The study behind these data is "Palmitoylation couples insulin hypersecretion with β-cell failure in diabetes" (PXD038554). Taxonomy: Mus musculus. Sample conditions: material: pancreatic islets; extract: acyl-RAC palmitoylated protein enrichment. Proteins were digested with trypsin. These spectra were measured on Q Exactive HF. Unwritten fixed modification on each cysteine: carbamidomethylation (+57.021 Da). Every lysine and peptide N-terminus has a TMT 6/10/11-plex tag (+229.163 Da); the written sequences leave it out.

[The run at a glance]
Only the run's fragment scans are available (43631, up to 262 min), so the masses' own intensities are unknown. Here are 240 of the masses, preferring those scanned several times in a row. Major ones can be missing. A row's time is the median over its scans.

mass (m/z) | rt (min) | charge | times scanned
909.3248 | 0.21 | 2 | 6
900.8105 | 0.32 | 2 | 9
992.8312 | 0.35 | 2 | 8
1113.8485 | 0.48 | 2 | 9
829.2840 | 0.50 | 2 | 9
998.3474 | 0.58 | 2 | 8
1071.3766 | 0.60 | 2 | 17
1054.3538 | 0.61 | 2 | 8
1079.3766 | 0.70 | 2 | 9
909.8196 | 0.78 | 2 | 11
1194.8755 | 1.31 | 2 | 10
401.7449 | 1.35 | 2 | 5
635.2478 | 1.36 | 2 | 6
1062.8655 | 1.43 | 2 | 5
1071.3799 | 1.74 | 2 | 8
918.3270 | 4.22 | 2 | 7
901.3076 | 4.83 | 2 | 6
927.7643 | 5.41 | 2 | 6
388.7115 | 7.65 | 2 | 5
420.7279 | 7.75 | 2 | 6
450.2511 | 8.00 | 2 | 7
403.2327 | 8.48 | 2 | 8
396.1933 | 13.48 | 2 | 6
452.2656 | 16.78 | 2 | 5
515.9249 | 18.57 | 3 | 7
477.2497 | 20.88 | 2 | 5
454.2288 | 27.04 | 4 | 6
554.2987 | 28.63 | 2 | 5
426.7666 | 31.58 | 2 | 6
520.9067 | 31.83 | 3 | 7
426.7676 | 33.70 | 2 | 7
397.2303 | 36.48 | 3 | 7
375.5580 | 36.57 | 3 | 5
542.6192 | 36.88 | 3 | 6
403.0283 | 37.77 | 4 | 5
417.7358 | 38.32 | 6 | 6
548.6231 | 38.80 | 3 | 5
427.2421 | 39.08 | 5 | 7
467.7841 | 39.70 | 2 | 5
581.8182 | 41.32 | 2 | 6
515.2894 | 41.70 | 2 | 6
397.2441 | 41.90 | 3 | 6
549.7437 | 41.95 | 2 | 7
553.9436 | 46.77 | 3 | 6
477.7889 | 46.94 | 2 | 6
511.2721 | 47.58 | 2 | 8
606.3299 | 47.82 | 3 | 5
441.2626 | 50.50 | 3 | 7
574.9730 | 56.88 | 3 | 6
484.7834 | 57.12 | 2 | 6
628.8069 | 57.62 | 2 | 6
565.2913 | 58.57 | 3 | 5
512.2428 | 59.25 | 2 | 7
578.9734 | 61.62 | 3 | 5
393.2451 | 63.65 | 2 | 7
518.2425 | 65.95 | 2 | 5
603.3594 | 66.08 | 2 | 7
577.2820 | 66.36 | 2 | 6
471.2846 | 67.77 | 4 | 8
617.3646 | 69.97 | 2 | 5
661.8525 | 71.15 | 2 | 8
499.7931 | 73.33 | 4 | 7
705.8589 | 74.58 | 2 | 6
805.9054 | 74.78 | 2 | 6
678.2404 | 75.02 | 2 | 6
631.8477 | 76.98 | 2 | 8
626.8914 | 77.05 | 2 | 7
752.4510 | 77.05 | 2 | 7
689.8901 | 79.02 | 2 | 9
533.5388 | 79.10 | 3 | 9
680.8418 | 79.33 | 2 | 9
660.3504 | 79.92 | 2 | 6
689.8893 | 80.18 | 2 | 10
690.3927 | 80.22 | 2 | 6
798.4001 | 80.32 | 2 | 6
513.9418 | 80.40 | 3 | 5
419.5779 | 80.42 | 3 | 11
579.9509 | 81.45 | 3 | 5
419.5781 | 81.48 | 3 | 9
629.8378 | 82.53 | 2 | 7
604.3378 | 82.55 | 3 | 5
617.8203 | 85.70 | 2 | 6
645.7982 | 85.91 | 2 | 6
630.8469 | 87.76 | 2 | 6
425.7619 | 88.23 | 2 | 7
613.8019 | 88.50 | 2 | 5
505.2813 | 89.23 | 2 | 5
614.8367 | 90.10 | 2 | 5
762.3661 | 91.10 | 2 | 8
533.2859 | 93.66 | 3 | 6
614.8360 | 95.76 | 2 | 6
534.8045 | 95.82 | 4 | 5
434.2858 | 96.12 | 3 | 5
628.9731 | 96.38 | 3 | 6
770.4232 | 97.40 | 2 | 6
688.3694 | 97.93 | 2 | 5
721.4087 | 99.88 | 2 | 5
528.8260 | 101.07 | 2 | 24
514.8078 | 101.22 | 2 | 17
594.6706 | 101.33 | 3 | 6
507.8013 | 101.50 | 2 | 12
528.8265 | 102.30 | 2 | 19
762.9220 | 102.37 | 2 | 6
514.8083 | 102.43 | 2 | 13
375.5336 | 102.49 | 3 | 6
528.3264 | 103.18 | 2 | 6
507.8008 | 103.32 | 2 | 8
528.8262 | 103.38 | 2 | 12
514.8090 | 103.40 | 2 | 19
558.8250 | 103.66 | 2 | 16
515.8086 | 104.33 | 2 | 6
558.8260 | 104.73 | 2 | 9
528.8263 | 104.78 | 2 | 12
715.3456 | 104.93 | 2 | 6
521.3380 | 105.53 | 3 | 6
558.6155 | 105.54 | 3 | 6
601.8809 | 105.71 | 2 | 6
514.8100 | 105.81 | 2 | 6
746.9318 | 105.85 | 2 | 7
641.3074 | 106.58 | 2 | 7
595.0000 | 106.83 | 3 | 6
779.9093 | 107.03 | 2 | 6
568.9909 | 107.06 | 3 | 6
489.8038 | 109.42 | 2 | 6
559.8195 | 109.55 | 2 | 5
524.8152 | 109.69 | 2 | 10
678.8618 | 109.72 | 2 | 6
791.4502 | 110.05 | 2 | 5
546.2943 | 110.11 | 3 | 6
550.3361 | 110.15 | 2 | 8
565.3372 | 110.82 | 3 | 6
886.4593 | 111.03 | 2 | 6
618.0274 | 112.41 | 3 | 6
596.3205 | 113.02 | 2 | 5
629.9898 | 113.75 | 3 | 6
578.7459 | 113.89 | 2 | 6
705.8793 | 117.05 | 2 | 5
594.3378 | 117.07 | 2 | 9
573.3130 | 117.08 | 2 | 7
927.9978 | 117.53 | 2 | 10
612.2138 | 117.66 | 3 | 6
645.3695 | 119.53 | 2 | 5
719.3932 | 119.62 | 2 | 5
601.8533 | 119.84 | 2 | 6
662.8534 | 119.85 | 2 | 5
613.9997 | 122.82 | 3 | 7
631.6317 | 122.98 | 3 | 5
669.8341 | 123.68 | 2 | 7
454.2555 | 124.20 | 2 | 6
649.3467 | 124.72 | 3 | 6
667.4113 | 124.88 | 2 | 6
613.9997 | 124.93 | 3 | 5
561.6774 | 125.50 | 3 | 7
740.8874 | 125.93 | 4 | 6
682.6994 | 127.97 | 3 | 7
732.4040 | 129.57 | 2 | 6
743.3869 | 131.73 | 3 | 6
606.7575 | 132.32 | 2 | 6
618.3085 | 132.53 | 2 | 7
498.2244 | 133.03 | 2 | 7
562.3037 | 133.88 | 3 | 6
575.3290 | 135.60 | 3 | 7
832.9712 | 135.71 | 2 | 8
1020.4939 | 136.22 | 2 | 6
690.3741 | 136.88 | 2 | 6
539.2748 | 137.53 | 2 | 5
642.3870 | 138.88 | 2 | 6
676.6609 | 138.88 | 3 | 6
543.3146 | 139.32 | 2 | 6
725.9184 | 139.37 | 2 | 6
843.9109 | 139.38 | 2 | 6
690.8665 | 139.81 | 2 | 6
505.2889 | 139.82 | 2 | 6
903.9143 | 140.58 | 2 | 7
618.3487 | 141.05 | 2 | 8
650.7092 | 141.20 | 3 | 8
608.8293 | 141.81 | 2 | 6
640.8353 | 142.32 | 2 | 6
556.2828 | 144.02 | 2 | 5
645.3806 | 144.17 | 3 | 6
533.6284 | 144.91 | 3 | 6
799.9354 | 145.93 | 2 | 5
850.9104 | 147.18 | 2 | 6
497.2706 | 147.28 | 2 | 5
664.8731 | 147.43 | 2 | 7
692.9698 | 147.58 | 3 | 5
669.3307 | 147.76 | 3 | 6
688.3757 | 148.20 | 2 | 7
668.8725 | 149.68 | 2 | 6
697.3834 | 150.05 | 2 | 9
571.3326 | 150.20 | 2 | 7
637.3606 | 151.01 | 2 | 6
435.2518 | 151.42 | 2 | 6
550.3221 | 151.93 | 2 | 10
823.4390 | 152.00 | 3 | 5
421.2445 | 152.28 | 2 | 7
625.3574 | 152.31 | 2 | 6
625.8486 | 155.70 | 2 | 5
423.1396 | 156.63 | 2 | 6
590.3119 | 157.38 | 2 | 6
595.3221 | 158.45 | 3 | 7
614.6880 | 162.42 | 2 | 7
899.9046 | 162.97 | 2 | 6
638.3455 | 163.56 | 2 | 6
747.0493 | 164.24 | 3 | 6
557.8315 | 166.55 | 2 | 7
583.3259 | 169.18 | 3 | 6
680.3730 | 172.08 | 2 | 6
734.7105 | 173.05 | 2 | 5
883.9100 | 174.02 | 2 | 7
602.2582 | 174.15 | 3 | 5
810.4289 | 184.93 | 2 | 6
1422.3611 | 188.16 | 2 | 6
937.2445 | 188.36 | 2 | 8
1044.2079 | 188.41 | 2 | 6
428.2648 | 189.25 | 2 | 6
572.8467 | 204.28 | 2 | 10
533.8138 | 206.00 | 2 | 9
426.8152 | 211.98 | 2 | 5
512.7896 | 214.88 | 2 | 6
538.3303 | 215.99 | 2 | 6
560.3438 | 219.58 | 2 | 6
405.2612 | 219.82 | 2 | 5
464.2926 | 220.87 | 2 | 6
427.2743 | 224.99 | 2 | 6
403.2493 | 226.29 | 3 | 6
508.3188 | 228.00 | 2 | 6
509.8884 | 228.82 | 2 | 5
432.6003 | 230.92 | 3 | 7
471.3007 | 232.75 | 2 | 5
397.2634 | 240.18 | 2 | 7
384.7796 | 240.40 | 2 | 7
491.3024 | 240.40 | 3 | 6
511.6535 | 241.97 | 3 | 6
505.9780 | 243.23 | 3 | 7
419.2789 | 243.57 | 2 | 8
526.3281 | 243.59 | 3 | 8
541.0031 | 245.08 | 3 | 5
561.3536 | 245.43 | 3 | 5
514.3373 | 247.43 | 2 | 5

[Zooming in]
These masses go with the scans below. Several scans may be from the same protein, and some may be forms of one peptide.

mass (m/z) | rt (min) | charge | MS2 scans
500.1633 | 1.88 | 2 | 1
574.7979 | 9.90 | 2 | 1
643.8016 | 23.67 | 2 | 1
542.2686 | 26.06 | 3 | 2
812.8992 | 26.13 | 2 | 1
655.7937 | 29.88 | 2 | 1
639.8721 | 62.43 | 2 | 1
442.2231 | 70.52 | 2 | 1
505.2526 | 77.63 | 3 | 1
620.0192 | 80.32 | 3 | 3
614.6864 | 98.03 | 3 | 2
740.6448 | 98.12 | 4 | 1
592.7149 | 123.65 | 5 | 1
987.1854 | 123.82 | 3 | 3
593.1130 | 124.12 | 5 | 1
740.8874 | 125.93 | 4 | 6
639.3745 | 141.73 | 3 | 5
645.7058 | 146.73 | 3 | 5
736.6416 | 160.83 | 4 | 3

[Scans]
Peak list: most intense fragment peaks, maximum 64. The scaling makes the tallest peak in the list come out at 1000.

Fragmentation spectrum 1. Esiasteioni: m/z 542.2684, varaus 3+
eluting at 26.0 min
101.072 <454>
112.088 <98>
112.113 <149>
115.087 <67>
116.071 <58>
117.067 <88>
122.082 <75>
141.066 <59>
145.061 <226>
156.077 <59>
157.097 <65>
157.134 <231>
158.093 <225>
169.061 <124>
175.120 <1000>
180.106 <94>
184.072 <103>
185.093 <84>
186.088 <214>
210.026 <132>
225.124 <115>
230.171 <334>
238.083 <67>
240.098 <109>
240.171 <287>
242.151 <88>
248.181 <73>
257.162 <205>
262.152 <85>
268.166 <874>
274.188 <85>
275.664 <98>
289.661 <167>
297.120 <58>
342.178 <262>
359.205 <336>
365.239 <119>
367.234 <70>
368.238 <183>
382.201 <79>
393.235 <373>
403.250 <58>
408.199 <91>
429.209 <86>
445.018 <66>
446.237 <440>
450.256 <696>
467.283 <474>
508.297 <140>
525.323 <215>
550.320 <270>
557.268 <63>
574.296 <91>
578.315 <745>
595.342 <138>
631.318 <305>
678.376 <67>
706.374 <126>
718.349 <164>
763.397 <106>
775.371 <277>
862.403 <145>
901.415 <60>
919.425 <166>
Best candidate: YGQQGSGSGQSPSR, very strong
Identified fragments: 101.072: imm(Q); 112.088: imm(R-NH3); 117.067: internal GS-CO; 145.061: internal GS; 157.097: internal SP-CO; 158.093: y1-NH3; 175.120: y1; 180.106: y3^2; 185.093: internal SP; 186.088: internal GQ; 230.171: cleaved tag; 262.152: y2; 342.178: y3-NH3; 359.205: y3; 365.239: a1; 393.235: b1; 429.209: y4-NH3; 446.237: y4; 450.256: b2; 550.320: a3; 557.268: y5-NH3; 574.296: y5; 578.315: b3; 631.318: y6; 678.376: a4; 706.374: b4; 718.349: y7; 763.397: b5; 775.371: y8; 862.403: y9; 901.415: y10-H2O; 919.425: y10

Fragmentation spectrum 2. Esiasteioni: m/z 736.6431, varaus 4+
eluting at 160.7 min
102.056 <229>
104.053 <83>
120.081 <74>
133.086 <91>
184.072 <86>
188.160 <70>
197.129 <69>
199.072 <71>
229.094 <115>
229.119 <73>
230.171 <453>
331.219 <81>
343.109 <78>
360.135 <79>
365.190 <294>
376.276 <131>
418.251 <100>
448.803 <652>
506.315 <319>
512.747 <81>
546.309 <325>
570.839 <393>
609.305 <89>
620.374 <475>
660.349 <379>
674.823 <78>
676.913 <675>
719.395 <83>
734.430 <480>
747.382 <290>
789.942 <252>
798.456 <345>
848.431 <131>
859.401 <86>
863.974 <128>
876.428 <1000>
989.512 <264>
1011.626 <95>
Best candidate: TSQNSELNNMQDLVEDYKK, very strong
Identified fragments: 102.056: imm(E); 104.053: imm(M); 229.094: internal NN; 229.119: internal DL; 230.171: cleaved tag; 331.219: b1; 360.135: internal NNM; 376.276: y1; 418.251: b2; 448.803: y3^2; 506.315: y4^2; 546.309: b3; 570.839: y5^2; 620.374: y6^2; 660.349: b4; 676.913: y7^2; 734.430: y8^2; 747.382: b5; 789.942: y9-NH3^2; 798.456: y9^2; 848.431: a6; 859.401: b6-NH3; 863.974: y10^2; 876.428: b6; 989.512: b7; 1011.626: y4

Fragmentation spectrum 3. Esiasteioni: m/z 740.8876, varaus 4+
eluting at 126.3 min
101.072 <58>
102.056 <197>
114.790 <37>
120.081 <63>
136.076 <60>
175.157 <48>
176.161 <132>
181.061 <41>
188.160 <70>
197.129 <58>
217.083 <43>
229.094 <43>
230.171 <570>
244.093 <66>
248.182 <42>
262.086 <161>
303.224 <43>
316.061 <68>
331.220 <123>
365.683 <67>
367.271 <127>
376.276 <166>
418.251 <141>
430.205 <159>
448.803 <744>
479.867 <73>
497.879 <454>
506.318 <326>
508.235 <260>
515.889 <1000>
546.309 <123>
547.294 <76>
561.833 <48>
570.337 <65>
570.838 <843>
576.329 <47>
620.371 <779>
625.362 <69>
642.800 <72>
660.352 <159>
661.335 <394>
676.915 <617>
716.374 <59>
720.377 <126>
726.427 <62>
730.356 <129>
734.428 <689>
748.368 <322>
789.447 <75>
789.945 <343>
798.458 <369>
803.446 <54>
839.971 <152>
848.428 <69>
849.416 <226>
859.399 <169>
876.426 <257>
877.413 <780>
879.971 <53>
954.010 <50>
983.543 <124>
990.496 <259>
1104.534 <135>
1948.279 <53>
Compared with scan 2, this peptide measures about 16.98 Da heavier. Shared peaks include scan 2's y1, y3^2, y4^2, y5^2, y6^2, y7^2, y8^2 and y9^2.
Best candidate: TSQN[Deamidated]SELNNM[Oxidation]QDLVEDYKK, moderate or TSQ[Deamidated]NSELNNM[Oxidation]QDLVEDYKK, very weak
Positional isomers that this scan does not fully resolve.
Identified fragments (first sequence): 101.072: imm(Q); 102.056: imm(E); 136.076: imm(Y); 217.083: internal SE; 229.094: internal NN; 230.171: cleaved tag; 244.093: internal QN[Deamidated]; 262.086: internal NM[Oxidation]; 303.224: a1; 331.220: b1; 367.271: y2^2; 376.276: y1; 418.251: b2; 448.803: y3^2; 506.318: y4^2; 546.309: b3; 561.833: y5-H2O^2; 570.838: y5^2; 620.371: y6^2; 661.335: b4; 676.915: y7^2; 720.377: a5; 730.356: b5-H2O; 734.428: y8^2; 748.368: b5; 789.447: y9-H2O^2; 789.945: y9-NH3^2; 798.458: y9^2; 848.428: y17^3; 849.416: a6; 859.399: b6-H2O; 877.413: b6; 990.496: b7; 1104.534: b8

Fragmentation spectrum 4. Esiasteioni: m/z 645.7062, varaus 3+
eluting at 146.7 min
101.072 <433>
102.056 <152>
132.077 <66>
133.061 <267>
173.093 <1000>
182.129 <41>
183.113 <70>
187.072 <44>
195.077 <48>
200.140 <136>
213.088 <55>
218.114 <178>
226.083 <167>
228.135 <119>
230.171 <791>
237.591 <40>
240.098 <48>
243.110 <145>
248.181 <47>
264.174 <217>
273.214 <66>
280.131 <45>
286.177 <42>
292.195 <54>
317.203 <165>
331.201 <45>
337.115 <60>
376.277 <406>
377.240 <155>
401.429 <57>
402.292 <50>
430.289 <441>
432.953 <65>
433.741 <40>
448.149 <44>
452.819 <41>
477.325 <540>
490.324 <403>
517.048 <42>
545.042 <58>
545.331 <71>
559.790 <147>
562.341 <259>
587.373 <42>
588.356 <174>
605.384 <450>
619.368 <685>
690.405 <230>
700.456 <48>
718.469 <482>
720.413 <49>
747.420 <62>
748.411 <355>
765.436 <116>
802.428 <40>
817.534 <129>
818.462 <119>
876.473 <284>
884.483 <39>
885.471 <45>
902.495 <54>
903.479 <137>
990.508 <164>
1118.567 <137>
Best candidate: FLEQ[Deamidated]QNQVLQTK, strong or FLEQQ[Deamidated]NQVLQTK, very weak
Positional isomers that this scan does not fully resolve.
Identified fragments (first sequence): 101.072: imm(Q); 102.056: imm(E); 230.171: cleaved tag; 376.277: y1; 377.240: b1; 477.325: y2; 490.324: b2; 587.373: y3-H2O; 588.356: y3-NH3; 605.384: y3; 619.368: b3; 700.456: y4-H2O; 718.469: y4; 720.413: a4; 748.411: b4; 817.534: y5; 876.473: b5; 990.508: b6; 1118.567: b7

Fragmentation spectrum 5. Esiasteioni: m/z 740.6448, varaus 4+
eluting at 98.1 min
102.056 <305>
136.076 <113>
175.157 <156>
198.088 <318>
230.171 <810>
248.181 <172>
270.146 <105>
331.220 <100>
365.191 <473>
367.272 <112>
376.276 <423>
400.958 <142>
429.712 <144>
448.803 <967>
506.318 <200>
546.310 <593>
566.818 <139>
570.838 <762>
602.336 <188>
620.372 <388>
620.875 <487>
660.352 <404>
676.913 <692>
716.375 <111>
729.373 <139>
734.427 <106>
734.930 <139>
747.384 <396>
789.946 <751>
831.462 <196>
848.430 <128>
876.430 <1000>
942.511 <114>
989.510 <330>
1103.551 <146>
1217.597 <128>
Relative to scan 2, the neutral mass is about 16.01 Da heavier. Shared peaks include scan 2's b7, y1, y3^2, y4^2, y5^2, y6^2, y7^2 and y8^2.
Best candidate: TSQNSELNNM[Oxidation]QDLVEDYKK, very strong
Identified fragments: 102.056: imm(E); 136.076: imm(Y); 230.171: cleaved tag; 331.220: b1; 367.272: y2^2; 376.276: y1; 448.803: y3^2; 506.318: y4^2; 546.310: b3; 570.838: y5^2; 620.372: y6^2; 620.875: y6^2 iso1; 660.352: b4; 676.913: y7^2; 729.373: b5-H2O; 734.427: y8^2; 734.930: y8^2 iso1; 747.384: b5; 789.946: y9-NH3^2; 848.430: a6; 876.430: b6; 989.510: b7; 1103.551: b8; 1217.597: b9

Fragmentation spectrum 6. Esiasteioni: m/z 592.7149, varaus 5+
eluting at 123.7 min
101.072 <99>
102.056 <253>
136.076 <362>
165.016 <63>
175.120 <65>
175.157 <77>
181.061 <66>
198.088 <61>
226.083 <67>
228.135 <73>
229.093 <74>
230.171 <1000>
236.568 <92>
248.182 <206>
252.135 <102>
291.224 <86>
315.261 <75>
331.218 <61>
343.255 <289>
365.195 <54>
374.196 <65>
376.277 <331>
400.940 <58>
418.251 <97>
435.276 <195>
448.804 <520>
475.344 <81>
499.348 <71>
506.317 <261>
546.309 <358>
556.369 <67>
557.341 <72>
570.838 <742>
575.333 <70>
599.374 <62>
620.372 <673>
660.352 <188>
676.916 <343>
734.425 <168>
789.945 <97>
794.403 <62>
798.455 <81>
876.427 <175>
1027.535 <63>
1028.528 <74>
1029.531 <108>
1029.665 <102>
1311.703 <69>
Same neutral mass as scan 5, in a different charge state, but 26 min later. Shared peaks include scan 5's b6, y1, y3^2, y4^2, y5^2, y6^2, y7^2 and y8^2.
Best candidate: TSQNSELNNM[Oxidation]QDLVEDYKK, very strong
Identified fragments: 101.072: imm(Q); 102.056: imm(E); 136.076: imm(Y); 228.135: internal LN; 229.093: internal NN; 230.171: cleaved tag; 331.218: b1; 376.277: y1; 418.251: b2; 448.804: y3^2; 506.317: y4^2; 546.309: b3; 570.838: y5^2; 620.372: y6^2; 660.352: b4; 676.916: y7^2; 734.425: y8^2; 789.945: y9-NH3^2; 798.455: y9^2; 876.427: b6

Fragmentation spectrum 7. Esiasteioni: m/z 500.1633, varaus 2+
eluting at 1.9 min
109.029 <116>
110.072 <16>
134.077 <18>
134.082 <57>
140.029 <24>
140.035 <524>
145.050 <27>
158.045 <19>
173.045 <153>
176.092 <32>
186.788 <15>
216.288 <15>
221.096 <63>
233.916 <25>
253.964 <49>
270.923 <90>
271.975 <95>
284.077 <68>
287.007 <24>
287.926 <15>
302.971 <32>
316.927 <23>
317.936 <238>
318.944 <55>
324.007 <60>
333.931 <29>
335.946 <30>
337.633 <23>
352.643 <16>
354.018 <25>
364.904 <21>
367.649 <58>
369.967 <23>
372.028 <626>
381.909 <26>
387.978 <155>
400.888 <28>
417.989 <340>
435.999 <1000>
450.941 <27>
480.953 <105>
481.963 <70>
Best candidate: no confident match

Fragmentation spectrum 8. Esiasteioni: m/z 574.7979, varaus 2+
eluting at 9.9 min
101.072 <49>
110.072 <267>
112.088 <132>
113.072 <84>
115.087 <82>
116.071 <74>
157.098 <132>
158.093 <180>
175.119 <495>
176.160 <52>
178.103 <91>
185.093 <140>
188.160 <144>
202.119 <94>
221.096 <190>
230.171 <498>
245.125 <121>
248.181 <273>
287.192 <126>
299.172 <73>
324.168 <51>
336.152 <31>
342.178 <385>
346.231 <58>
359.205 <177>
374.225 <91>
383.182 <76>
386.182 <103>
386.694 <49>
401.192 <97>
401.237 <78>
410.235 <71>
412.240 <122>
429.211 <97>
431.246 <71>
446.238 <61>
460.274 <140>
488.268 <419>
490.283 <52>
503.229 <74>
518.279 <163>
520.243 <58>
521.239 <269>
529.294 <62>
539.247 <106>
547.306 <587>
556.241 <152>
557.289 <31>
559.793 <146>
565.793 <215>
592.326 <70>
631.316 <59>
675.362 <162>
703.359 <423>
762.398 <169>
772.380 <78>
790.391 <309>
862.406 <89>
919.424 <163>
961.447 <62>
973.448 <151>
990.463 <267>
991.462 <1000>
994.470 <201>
Against scan 1, the neutral mass is about 476.20 Da lighter. Shared peaks include that scan's y1, y3, y4, y6 and y9. Shifted by that mass: scan 1's b5 to 287.192 (b1 here).
Best candidate: GSGSGQSPSR, very strong
Identified fragments: 101.072: imm(Q); 112.088: imm(R-NH3); 158.093: y1-NH3; 175.119: y1; 230.171: cleaved tag; 245.125: y2-NH3; 287.192: b1; 342.178: y3-NH3; 346.231: a2; 359.205: y3; 374.225: b2; 429.211: y4-NH3; 431.246: b3; 446.238: y4; 490.283: a4; 518.279: b4; 557.289: b5-H2O; 565.793: parent-H2O^2; 631.316: y6; 675.362: a6; 703.359: b6; 762.398: a7; 772.380: b7-H2O; 790.391: b7; 862.406: y9

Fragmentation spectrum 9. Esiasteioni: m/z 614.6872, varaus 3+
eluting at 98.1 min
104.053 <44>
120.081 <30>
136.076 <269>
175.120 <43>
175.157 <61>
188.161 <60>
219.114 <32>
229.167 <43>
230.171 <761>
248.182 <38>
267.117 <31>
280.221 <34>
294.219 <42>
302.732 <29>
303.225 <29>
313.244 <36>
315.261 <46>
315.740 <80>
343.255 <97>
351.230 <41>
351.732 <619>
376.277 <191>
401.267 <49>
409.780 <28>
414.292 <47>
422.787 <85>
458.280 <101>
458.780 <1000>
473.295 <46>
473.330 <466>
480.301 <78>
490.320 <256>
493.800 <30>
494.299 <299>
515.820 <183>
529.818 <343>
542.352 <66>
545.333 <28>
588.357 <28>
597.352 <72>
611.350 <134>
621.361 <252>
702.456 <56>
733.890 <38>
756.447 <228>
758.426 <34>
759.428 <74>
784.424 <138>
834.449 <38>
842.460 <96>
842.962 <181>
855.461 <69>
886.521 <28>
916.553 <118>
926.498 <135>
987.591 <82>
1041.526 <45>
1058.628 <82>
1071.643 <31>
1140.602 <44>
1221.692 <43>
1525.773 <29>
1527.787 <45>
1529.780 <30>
Best candidate: KDVDAAYMNK, very strong
Identified fragments: 104.053: imm(M); 136.076: imm(Y); 230.171: cleaved tag; 294.219: b1^2; 351.732: b2^2; 376.277: y1; 401.267: b3^2; 458.780: b4^2; 473.295: y2-NH3; 490.320: y2; 494.299: b5^2; 529.818: b6^2; 611.350: b7^2; 621.361: y3; 702.456: b2; 733.890: b9^2; 784.424: y4; 855.461: y5; 916.553: b4; 926.498: y6; 987.591: b5; 1041.526: y7; 1058.628: b6; 1140.602: y8; 1221.692: b7

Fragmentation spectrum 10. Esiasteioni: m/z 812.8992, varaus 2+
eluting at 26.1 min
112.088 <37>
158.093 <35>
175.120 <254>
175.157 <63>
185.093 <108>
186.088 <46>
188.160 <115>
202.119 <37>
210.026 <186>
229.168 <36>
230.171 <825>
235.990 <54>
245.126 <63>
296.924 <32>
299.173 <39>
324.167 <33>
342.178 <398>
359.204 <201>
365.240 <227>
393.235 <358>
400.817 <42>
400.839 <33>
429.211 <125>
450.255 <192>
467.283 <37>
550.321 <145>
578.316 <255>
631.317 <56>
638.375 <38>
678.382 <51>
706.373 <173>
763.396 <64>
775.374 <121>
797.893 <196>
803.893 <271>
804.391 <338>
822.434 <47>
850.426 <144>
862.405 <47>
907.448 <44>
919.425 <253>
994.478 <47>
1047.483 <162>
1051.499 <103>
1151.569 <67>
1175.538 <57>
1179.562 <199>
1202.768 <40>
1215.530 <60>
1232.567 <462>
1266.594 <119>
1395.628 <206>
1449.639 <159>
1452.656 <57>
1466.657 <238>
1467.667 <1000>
The same neutral mass as scan 1, at another charge and at about the same time. Shared peaks include that scan's b4, b5, y1, y3, y6, y8, y9 and y10.
Best candidate: YGQQGSGSGQSPSR, very strong
Identified fragments: 112.088: imm(R-NH3); 158.093: y1-NH3; 175.120: y1; 185.093: internal SP; 186.088: internal GQ; 230.171: cleaved tag; 245.126: y2-NH3; 342.178: y3-NH3; 359.204: y3; 365.240: a1; 393.235: b1; 429.211: y4-NH3; 450.255: b2; 550.321: a3; 578.316: b3; 631.317: y6; 678.382: a4; 706.373: b4; 763.396: b5; 775.374: y8; 803.893: parent-H2O^2; 804.391: parent-NH3^2; 822.434: a6; 850.426: b6; 862.405: y9; 907.448: b7; 919.425: y10; 994.478: b8; 1047.483: y11; 1051.499: b9; 1151.569: a10; 1175.538: y12; 1179.562: b10; 1215.530: y13-NH3; 1232.567: y13; 1266.594: b11

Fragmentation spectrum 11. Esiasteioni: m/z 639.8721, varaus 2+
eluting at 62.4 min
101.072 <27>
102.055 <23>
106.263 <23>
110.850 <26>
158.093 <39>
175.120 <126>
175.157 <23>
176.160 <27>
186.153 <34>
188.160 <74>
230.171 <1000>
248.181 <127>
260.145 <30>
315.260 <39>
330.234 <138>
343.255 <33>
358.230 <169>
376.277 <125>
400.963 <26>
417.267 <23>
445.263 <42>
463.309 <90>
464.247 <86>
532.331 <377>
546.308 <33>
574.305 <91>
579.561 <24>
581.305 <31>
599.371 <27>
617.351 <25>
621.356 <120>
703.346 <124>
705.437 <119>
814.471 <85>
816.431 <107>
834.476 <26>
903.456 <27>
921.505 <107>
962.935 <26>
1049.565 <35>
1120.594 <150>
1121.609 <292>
Best candidate: QSEELSK, very strong
Identified fragments: 101.072: imm(Q); 102.055: imm(E); 230.171: cleaved tag; 330.234: a1; 358.230: b1; 376.277: y1; 417.267: a2; 445.263: b2; 463.309: y2; 546.308: a3; 574.305: b3; 703.346: b4; 705.437: y4; 816.431: b5; 834.476: y5; 903.456: b6; 921.505: y6

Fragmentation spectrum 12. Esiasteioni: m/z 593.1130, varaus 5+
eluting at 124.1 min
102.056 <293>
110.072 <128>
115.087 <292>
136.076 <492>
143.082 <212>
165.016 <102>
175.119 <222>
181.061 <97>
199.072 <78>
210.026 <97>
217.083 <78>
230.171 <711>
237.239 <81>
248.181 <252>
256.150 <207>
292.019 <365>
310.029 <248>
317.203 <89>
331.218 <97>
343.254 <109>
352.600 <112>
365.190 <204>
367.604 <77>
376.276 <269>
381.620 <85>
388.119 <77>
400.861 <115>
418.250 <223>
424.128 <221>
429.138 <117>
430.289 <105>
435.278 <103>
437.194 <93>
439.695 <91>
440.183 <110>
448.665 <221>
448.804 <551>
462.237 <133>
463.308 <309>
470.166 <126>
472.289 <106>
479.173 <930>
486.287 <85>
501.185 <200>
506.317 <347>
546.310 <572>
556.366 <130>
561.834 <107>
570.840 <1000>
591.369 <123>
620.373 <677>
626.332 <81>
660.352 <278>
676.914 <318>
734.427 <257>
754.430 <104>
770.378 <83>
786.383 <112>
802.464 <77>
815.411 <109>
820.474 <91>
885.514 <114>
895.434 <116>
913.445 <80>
Best candidate: TSQNSELNNM[Oxidation]QDLVEDYKK selected as M+2, weak or TSQNSELN[Deamidated]NM[Oxidation]QDLVEDYKK selected as M+1, very weak or TSQNSELNN[Deamidated]M[Oxidation]QDLVEDYKK selected as M+1, very weak or TSQNSELNNM[Oxidation]Q[Deamidated]DLVEDYKK selected as M+1, very weak
Deamidation and a 13C precursor both add about 1 Da.
Identified fragments (first sequence): 102.056: imm(E); 136.076: imm(Y); 230.171: cleaved tag; 331.218: b1; 376.276: y1; 418.250: b2; 448.804: y3^2; 506.317: y4^2; 546.310: b3; 561.834: y5-H2O^2; 570.840: y5^2; 620.373: y6^2; 660.352: b4; 676.914: y7^2; 734.427: y8^2

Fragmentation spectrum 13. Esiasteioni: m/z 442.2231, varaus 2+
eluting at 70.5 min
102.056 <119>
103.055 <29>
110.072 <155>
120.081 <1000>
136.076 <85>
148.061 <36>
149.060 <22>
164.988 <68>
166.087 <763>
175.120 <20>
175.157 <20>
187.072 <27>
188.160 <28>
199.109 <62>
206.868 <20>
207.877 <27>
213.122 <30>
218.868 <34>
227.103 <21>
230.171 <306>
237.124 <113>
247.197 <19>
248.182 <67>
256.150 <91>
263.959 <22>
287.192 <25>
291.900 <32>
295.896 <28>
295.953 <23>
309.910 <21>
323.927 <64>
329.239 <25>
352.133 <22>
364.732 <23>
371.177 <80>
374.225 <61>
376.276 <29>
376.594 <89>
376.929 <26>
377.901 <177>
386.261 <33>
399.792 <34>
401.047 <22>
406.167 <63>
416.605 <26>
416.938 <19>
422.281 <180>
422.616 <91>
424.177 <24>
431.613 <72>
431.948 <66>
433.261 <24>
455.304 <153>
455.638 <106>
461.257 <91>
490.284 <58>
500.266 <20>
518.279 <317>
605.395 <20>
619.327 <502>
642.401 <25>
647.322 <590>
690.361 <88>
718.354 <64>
Best candidate: GSSGEAF, strong
Identified fragments: 102.056: imm(E); 120.081: imm(F); 166.087: y1; 187.072: internal GE; 230.171: cleaved tag; 237.124: y2; 287.192: b1; 374.225: b2; 433.261: a3; 461.257: b3; 490.284: a4; 500.266: b4-H2O; 518.279: b4; 619.327: a5; 647.322: b5; 690.361: a6; 718.354: b6

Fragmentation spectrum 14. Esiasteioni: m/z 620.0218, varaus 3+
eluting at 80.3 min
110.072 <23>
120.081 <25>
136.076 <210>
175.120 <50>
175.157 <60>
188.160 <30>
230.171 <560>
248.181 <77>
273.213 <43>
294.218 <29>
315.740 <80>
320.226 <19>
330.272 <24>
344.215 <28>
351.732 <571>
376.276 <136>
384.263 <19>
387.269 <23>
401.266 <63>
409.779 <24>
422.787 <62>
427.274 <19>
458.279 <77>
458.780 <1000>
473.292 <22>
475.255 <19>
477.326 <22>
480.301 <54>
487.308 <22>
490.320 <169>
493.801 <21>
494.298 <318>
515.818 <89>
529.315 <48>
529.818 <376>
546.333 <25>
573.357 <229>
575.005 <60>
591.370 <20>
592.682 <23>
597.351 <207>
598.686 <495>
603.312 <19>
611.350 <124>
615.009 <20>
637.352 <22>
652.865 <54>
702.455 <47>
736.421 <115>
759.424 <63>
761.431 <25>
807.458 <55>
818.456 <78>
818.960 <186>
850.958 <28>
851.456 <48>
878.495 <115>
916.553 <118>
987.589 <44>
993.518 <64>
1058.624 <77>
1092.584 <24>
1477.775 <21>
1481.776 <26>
Relative to scan 9, the neutral mass is about 16.00 Da heavier. The peaks in common include scan 9's b4^2, b5, b5^2, b6, b6^2, b7^2, y1 and y2. Shifted by that mass: scan 9's y3 to 637.352.
Best candidate: KDVDAAYM[Oxidation]NK, very strong
Identified fragments: 136.076: imm(Y); 230.171: cleaved tag; 294.218: b1^2; 351.732: b2^2; 376.276: y1; 401.266: b3^2; 458.780: b4^2; 473.292: y2-NH3; 490.320: y2; 494.298: b5^2; 529.818: b6^2; 573.357: y3-CH4SO; 598.686: parent-CH4SO^3; 611.350: b7^2; 637.352: y3; 702.455: b2; 736.421: y4-CH4SO; 807.458: y5-CH4SO; 878.495: y6-CH4SO; 916.553: b4; 987.589: b5; 993.518: y7-CH4SO; 1058.624: b6; 1092.584: y8-CH4SO

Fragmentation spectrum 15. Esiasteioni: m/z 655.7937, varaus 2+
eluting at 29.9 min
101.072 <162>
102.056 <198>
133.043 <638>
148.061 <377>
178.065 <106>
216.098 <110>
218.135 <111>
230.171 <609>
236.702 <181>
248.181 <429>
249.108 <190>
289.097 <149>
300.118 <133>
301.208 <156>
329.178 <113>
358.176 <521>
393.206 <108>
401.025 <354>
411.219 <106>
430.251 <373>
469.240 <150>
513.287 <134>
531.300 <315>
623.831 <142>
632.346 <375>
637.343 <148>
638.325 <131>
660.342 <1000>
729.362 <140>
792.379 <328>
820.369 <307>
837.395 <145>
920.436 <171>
Best candidate: AETECQNTE, very strong
Identified fragments: 101.072: imm(Q); 102.056: imm(E); 133.043: imm(C(cam)); 148.061: y1; 230.171: cleaved tag; 249.108: y2; 301.208: b1; 430.251: b2; 513.287: b3-H2O; 531.300: b3; 632.346: a4; 660.342: b4; 792.379: a5; 820.369: b5

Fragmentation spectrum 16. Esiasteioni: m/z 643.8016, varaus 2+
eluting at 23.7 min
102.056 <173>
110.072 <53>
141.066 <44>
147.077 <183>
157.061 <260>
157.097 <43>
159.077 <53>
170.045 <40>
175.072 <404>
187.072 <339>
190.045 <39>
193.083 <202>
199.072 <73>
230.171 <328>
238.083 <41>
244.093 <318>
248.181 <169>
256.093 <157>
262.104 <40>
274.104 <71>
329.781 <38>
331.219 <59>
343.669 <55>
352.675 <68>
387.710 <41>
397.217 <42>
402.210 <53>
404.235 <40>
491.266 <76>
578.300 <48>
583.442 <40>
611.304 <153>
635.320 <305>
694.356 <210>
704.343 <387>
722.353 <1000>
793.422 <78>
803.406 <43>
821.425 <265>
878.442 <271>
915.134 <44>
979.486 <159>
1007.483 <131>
Best candidate: SSSSGSVGESSS, very strong
Identified fragments: 102.056: imm(E); 157.097: internal VG; 159.077: internal GE-CO; 175.072: y2-H2O; 187.072: internal GE; 193.083: y2; 230.171: cleaved tag; 256.093: internal GES-H2O; 262.104: y3-H2O; 274.104: internal GES; 404.235: b2; 491.266: b3; 578.300: b4; 635.320: b5; 694.356: a6; 704.343: b6-H2O; 722.353: b6; 793.422: a7; 803.406: b7-H2O; 821.425: b7; 878.442: b8; 979.486: a9; 1007.483: b9

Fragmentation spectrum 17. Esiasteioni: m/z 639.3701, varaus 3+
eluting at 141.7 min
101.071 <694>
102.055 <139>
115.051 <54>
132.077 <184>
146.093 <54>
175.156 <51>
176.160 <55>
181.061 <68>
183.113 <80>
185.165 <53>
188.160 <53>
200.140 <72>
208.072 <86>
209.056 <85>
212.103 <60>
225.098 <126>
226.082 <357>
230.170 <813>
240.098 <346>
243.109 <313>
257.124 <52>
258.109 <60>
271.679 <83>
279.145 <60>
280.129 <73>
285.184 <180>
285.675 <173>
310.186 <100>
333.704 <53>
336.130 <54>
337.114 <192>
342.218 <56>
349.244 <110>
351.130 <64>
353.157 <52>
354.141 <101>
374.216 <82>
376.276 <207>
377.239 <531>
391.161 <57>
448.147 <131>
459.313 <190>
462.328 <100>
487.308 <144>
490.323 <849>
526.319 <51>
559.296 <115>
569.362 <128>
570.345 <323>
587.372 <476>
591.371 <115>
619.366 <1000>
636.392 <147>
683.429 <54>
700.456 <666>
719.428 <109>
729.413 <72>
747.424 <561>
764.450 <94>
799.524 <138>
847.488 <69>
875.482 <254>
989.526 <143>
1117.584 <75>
Relative to scan 4, this peptide measures about 19.01 Da lighter. The peaks in common include scan 4's b1, b2, b3 and y1.
Best candidate: FLEQQNQVLQT[Dehydrated]K, strong
Identified fragments: 101.071: imm(Q); 102.055: imm(E); 212.103: internal QT[Dehydrated]; 230.170: cleaved tag; 240.098: internal EQ-H2O; 243.109: internal QN; 257.124: internal QQ; 258.109: internal EQ; 285.184: y3-H2O^2; 285.675: y3-NH3^2; 342.218: y4-NH3^2; 349.244: a1; 376.276: y1; 377.239: b1; 459.313: y2; 462.328: a2; 490.323: b2; 569.362: y3-H2O; 570.345: y3-NH3; 587.372: y3; 591.371: a3; 619.366: b3; 683.429: y4-NH3; 700.456: y4; 719.428: a4; 729.413: b4-H2O; 747.424: b4; 799.524: y5; 847.488: a5; 875.482: b5; 989.526: b6; 1117.584: b7

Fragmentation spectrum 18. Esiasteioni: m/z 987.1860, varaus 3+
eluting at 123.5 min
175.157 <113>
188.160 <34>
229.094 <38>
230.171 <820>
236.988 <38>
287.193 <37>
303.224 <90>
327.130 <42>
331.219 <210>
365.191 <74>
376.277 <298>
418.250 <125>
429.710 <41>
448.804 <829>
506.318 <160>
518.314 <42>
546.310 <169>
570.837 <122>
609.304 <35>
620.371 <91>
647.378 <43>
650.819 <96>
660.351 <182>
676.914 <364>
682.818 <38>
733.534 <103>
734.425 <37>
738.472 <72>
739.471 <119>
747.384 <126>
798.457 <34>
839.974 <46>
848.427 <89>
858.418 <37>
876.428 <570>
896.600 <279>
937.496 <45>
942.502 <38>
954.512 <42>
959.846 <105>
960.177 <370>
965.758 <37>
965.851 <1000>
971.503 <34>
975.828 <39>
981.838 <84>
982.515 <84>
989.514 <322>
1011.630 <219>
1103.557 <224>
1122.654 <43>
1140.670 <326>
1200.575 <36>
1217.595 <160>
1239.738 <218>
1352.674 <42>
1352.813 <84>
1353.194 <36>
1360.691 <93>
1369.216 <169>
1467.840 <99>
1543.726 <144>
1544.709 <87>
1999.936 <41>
The same neutral mass as scan 6, at another charge and at about the same time. Shared peaks include scan 6's y1, y3^2, y4^2, y5^2, y6^2, y7^2, y8^2 and y9^2.
Best candidate: TSQNSELNNM[Oxidation]QDLVEDYKK, very strong
Identified fragments: 229.094: internal NN; 230.171: cleaved tag; 303.224: a1; 331.219: b1; 376.277: y1; 418.250: b2; 448.804: y3^2; 506.318: y4^2; 518.314: a3; 546.310: b3; 570.837: y5^2; 620.371: y6^2; 660.351: b4; 676.914: y7^2; 733.534: y2; 734.425: y8^2; 747.384: b5; 798.457: y9^2; 858.418: b6-H2O; 876.428: b6; 896.600: y3; 965.851: parent-CH4SO^3; 971.503: b7-H2O; 989.514: b7; 1011.630: y4; 1103.557: b8; 1122.654: y5-H2O; 1140.670: y5; 1200.575: b9-NH3; 1217.595: b9; 1239.738: y6; 1352.813: y7; 1467.840: y8; 1543.726: b12-CH4SO; 1999.936: b16-CH4SO

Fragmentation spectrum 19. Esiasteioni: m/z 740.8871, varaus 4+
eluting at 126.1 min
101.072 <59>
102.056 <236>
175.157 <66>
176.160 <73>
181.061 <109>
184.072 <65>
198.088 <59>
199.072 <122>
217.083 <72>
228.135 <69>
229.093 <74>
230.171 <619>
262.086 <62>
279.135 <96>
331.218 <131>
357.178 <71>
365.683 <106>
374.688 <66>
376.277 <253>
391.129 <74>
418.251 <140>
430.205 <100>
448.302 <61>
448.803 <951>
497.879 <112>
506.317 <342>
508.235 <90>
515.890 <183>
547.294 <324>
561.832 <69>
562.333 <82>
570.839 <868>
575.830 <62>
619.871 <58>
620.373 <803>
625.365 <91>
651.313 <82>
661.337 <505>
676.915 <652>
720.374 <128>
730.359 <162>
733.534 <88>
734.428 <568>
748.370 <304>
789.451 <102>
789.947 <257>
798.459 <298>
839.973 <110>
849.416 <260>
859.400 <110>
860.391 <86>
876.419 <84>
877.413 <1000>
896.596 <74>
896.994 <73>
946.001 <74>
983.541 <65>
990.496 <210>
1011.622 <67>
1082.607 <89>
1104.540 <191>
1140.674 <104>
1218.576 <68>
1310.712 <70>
Relative to scan 5, the neutral mass is about 0.97 Da heavier. Shared peaks include scan 5's b1, y1, y3^2, y4^2, y5^2, y6^2, y7^2 and y8^2. Shifted by that mass: that scan's b4 to 661.337, b5 to 748.370, b6 to 877.413, b7 to 990.496, b8 to 1104.540.
Best candidate: TSQ[Deamidated]NSELNNM[Oxidation]QDLVEDYKK, strong or TSQN[Deamidated]SELNNM[Oxidation]QDLVEDYKK, very weak
Positional isomers that this scan does not fully resolve.
Identified fragments (first sequence): 101.072: imm(Q); 102.056: imm(E); 199.072: internal SQ[Deamidated]-H2O; 217.083: internal SQ[Deamidated]; 228.135: internal LN; 229.093: internal NN; 230.171: cleaved tag; 262.086: internal NM[Oxidation]; 331.218: b1; 357.178: internal ELN; 376.277: y1; 391.129: internal M[Oxidation]QD; 418.251: b2; 448.803: y3^2; 506.317: y4^2; 547.294: b3; 561.832: y5-H2O^2; 562.333: y5-H2O^2 iso1; 570.839: y5^2; 620.373: y6^2; 661.337: b4; 676.915: y7^2; 720.374: a5; 730.359: b5-H2O; 733.534: y2; 734.428: y8^2; 748.370: b5; 789.451: y9-H2O^2; 789.947: y9-NH3^2; 798.459: y9^2; 849.416: a6; 859.400: b6-H2O; 860.391: b6-NH3; 877.413: b6; 896.596: y3; 990.496: b7; 1011.622: y4; 1104.540: b8; 1140.674: y5; 1218.576: b9

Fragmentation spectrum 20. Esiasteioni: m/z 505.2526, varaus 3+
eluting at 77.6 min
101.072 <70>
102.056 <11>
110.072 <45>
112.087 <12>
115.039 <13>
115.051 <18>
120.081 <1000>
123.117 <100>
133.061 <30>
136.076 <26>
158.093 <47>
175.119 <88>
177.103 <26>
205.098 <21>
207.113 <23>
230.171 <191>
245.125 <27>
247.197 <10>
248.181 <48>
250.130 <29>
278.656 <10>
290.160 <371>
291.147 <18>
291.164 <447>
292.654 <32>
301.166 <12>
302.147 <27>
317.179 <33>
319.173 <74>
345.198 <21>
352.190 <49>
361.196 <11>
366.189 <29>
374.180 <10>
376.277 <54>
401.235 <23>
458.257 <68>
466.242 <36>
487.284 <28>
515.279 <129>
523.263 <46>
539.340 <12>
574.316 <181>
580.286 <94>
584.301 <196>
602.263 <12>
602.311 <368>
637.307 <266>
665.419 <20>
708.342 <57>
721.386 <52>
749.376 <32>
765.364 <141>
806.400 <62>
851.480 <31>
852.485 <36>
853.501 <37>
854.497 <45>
Best candidate: GGGGGSFGAGGGFGSR, very strong
Identified fragments: 112.087: imm(R-NH3); 115.051: internal GG; 120.081: imm(F); 158.093: y1-NH3; 175.119: y1; 177.103: internal FG-CO; 205.098: internal FG; 230.171: cleaved tag; 245.125: y2-NH3; 301.166: y3-H2O; 302.147: y3-NH3; 319.173: y3; 374.180: y9-H2O^2; 401.235: b3; 458.257: b4; 466.242: y4; 487.284: a5; 515.279: b5; 523.263: y5; 574.316: a6; 580.286: y6; 584.301: b6-H2O; 602.311: b6; 637.307: y7; 708.342: y8; 721.386: a7; 749.376: b7; 765.364: y9; 806.400: b8

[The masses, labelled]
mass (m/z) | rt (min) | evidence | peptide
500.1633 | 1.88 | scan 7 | not assigned
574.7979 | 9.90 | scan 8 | GSGSGQSPSR
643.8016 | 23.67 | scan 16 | SSSSGSVGESSS
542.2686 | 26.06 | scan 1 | YGQQGSGSGQSPSR
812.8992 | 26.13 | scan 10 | YGQQGSGSGQSPSR
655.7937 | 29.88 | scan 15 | AETECQNTE
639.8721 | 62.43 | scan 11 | QSEELSK
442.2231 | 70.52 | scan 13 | GSSGEAF
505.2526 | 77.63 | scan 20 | GGGGGSFGAGGGFGSR
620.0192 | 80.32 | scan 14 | KDVDAAYM[Oxidation]NK
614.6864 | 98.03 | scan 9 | KDVDAAYMNK
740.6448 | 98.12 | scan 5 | TSQNSELNNM[Oxidation]QDLVEDYKK
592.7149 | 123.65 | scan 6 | TSQNSELNNM[Oxidation]QDLVEDYKK
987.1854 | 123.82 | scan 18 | TSQNSELNNM[Oxidation]QDLVEDYKK
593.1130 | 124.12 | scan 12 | TSQNSELNNM[Oxidation]QDLVEDYKK selected as M+2 (uncertain)
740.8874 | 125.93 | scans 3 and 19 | TSQ[Deamidated]NSELNNM[Oxidation]QDLVEDYKK (site uncertain)
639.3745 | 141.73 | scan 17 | FLEQQNQVLQT[Dehydrated]K
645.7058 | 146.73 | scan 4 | FLEQ[Deamidated]QNQVLQTK (site uncertain)
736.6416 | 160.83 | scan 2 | TSQNSELNNMQDLVEDYKK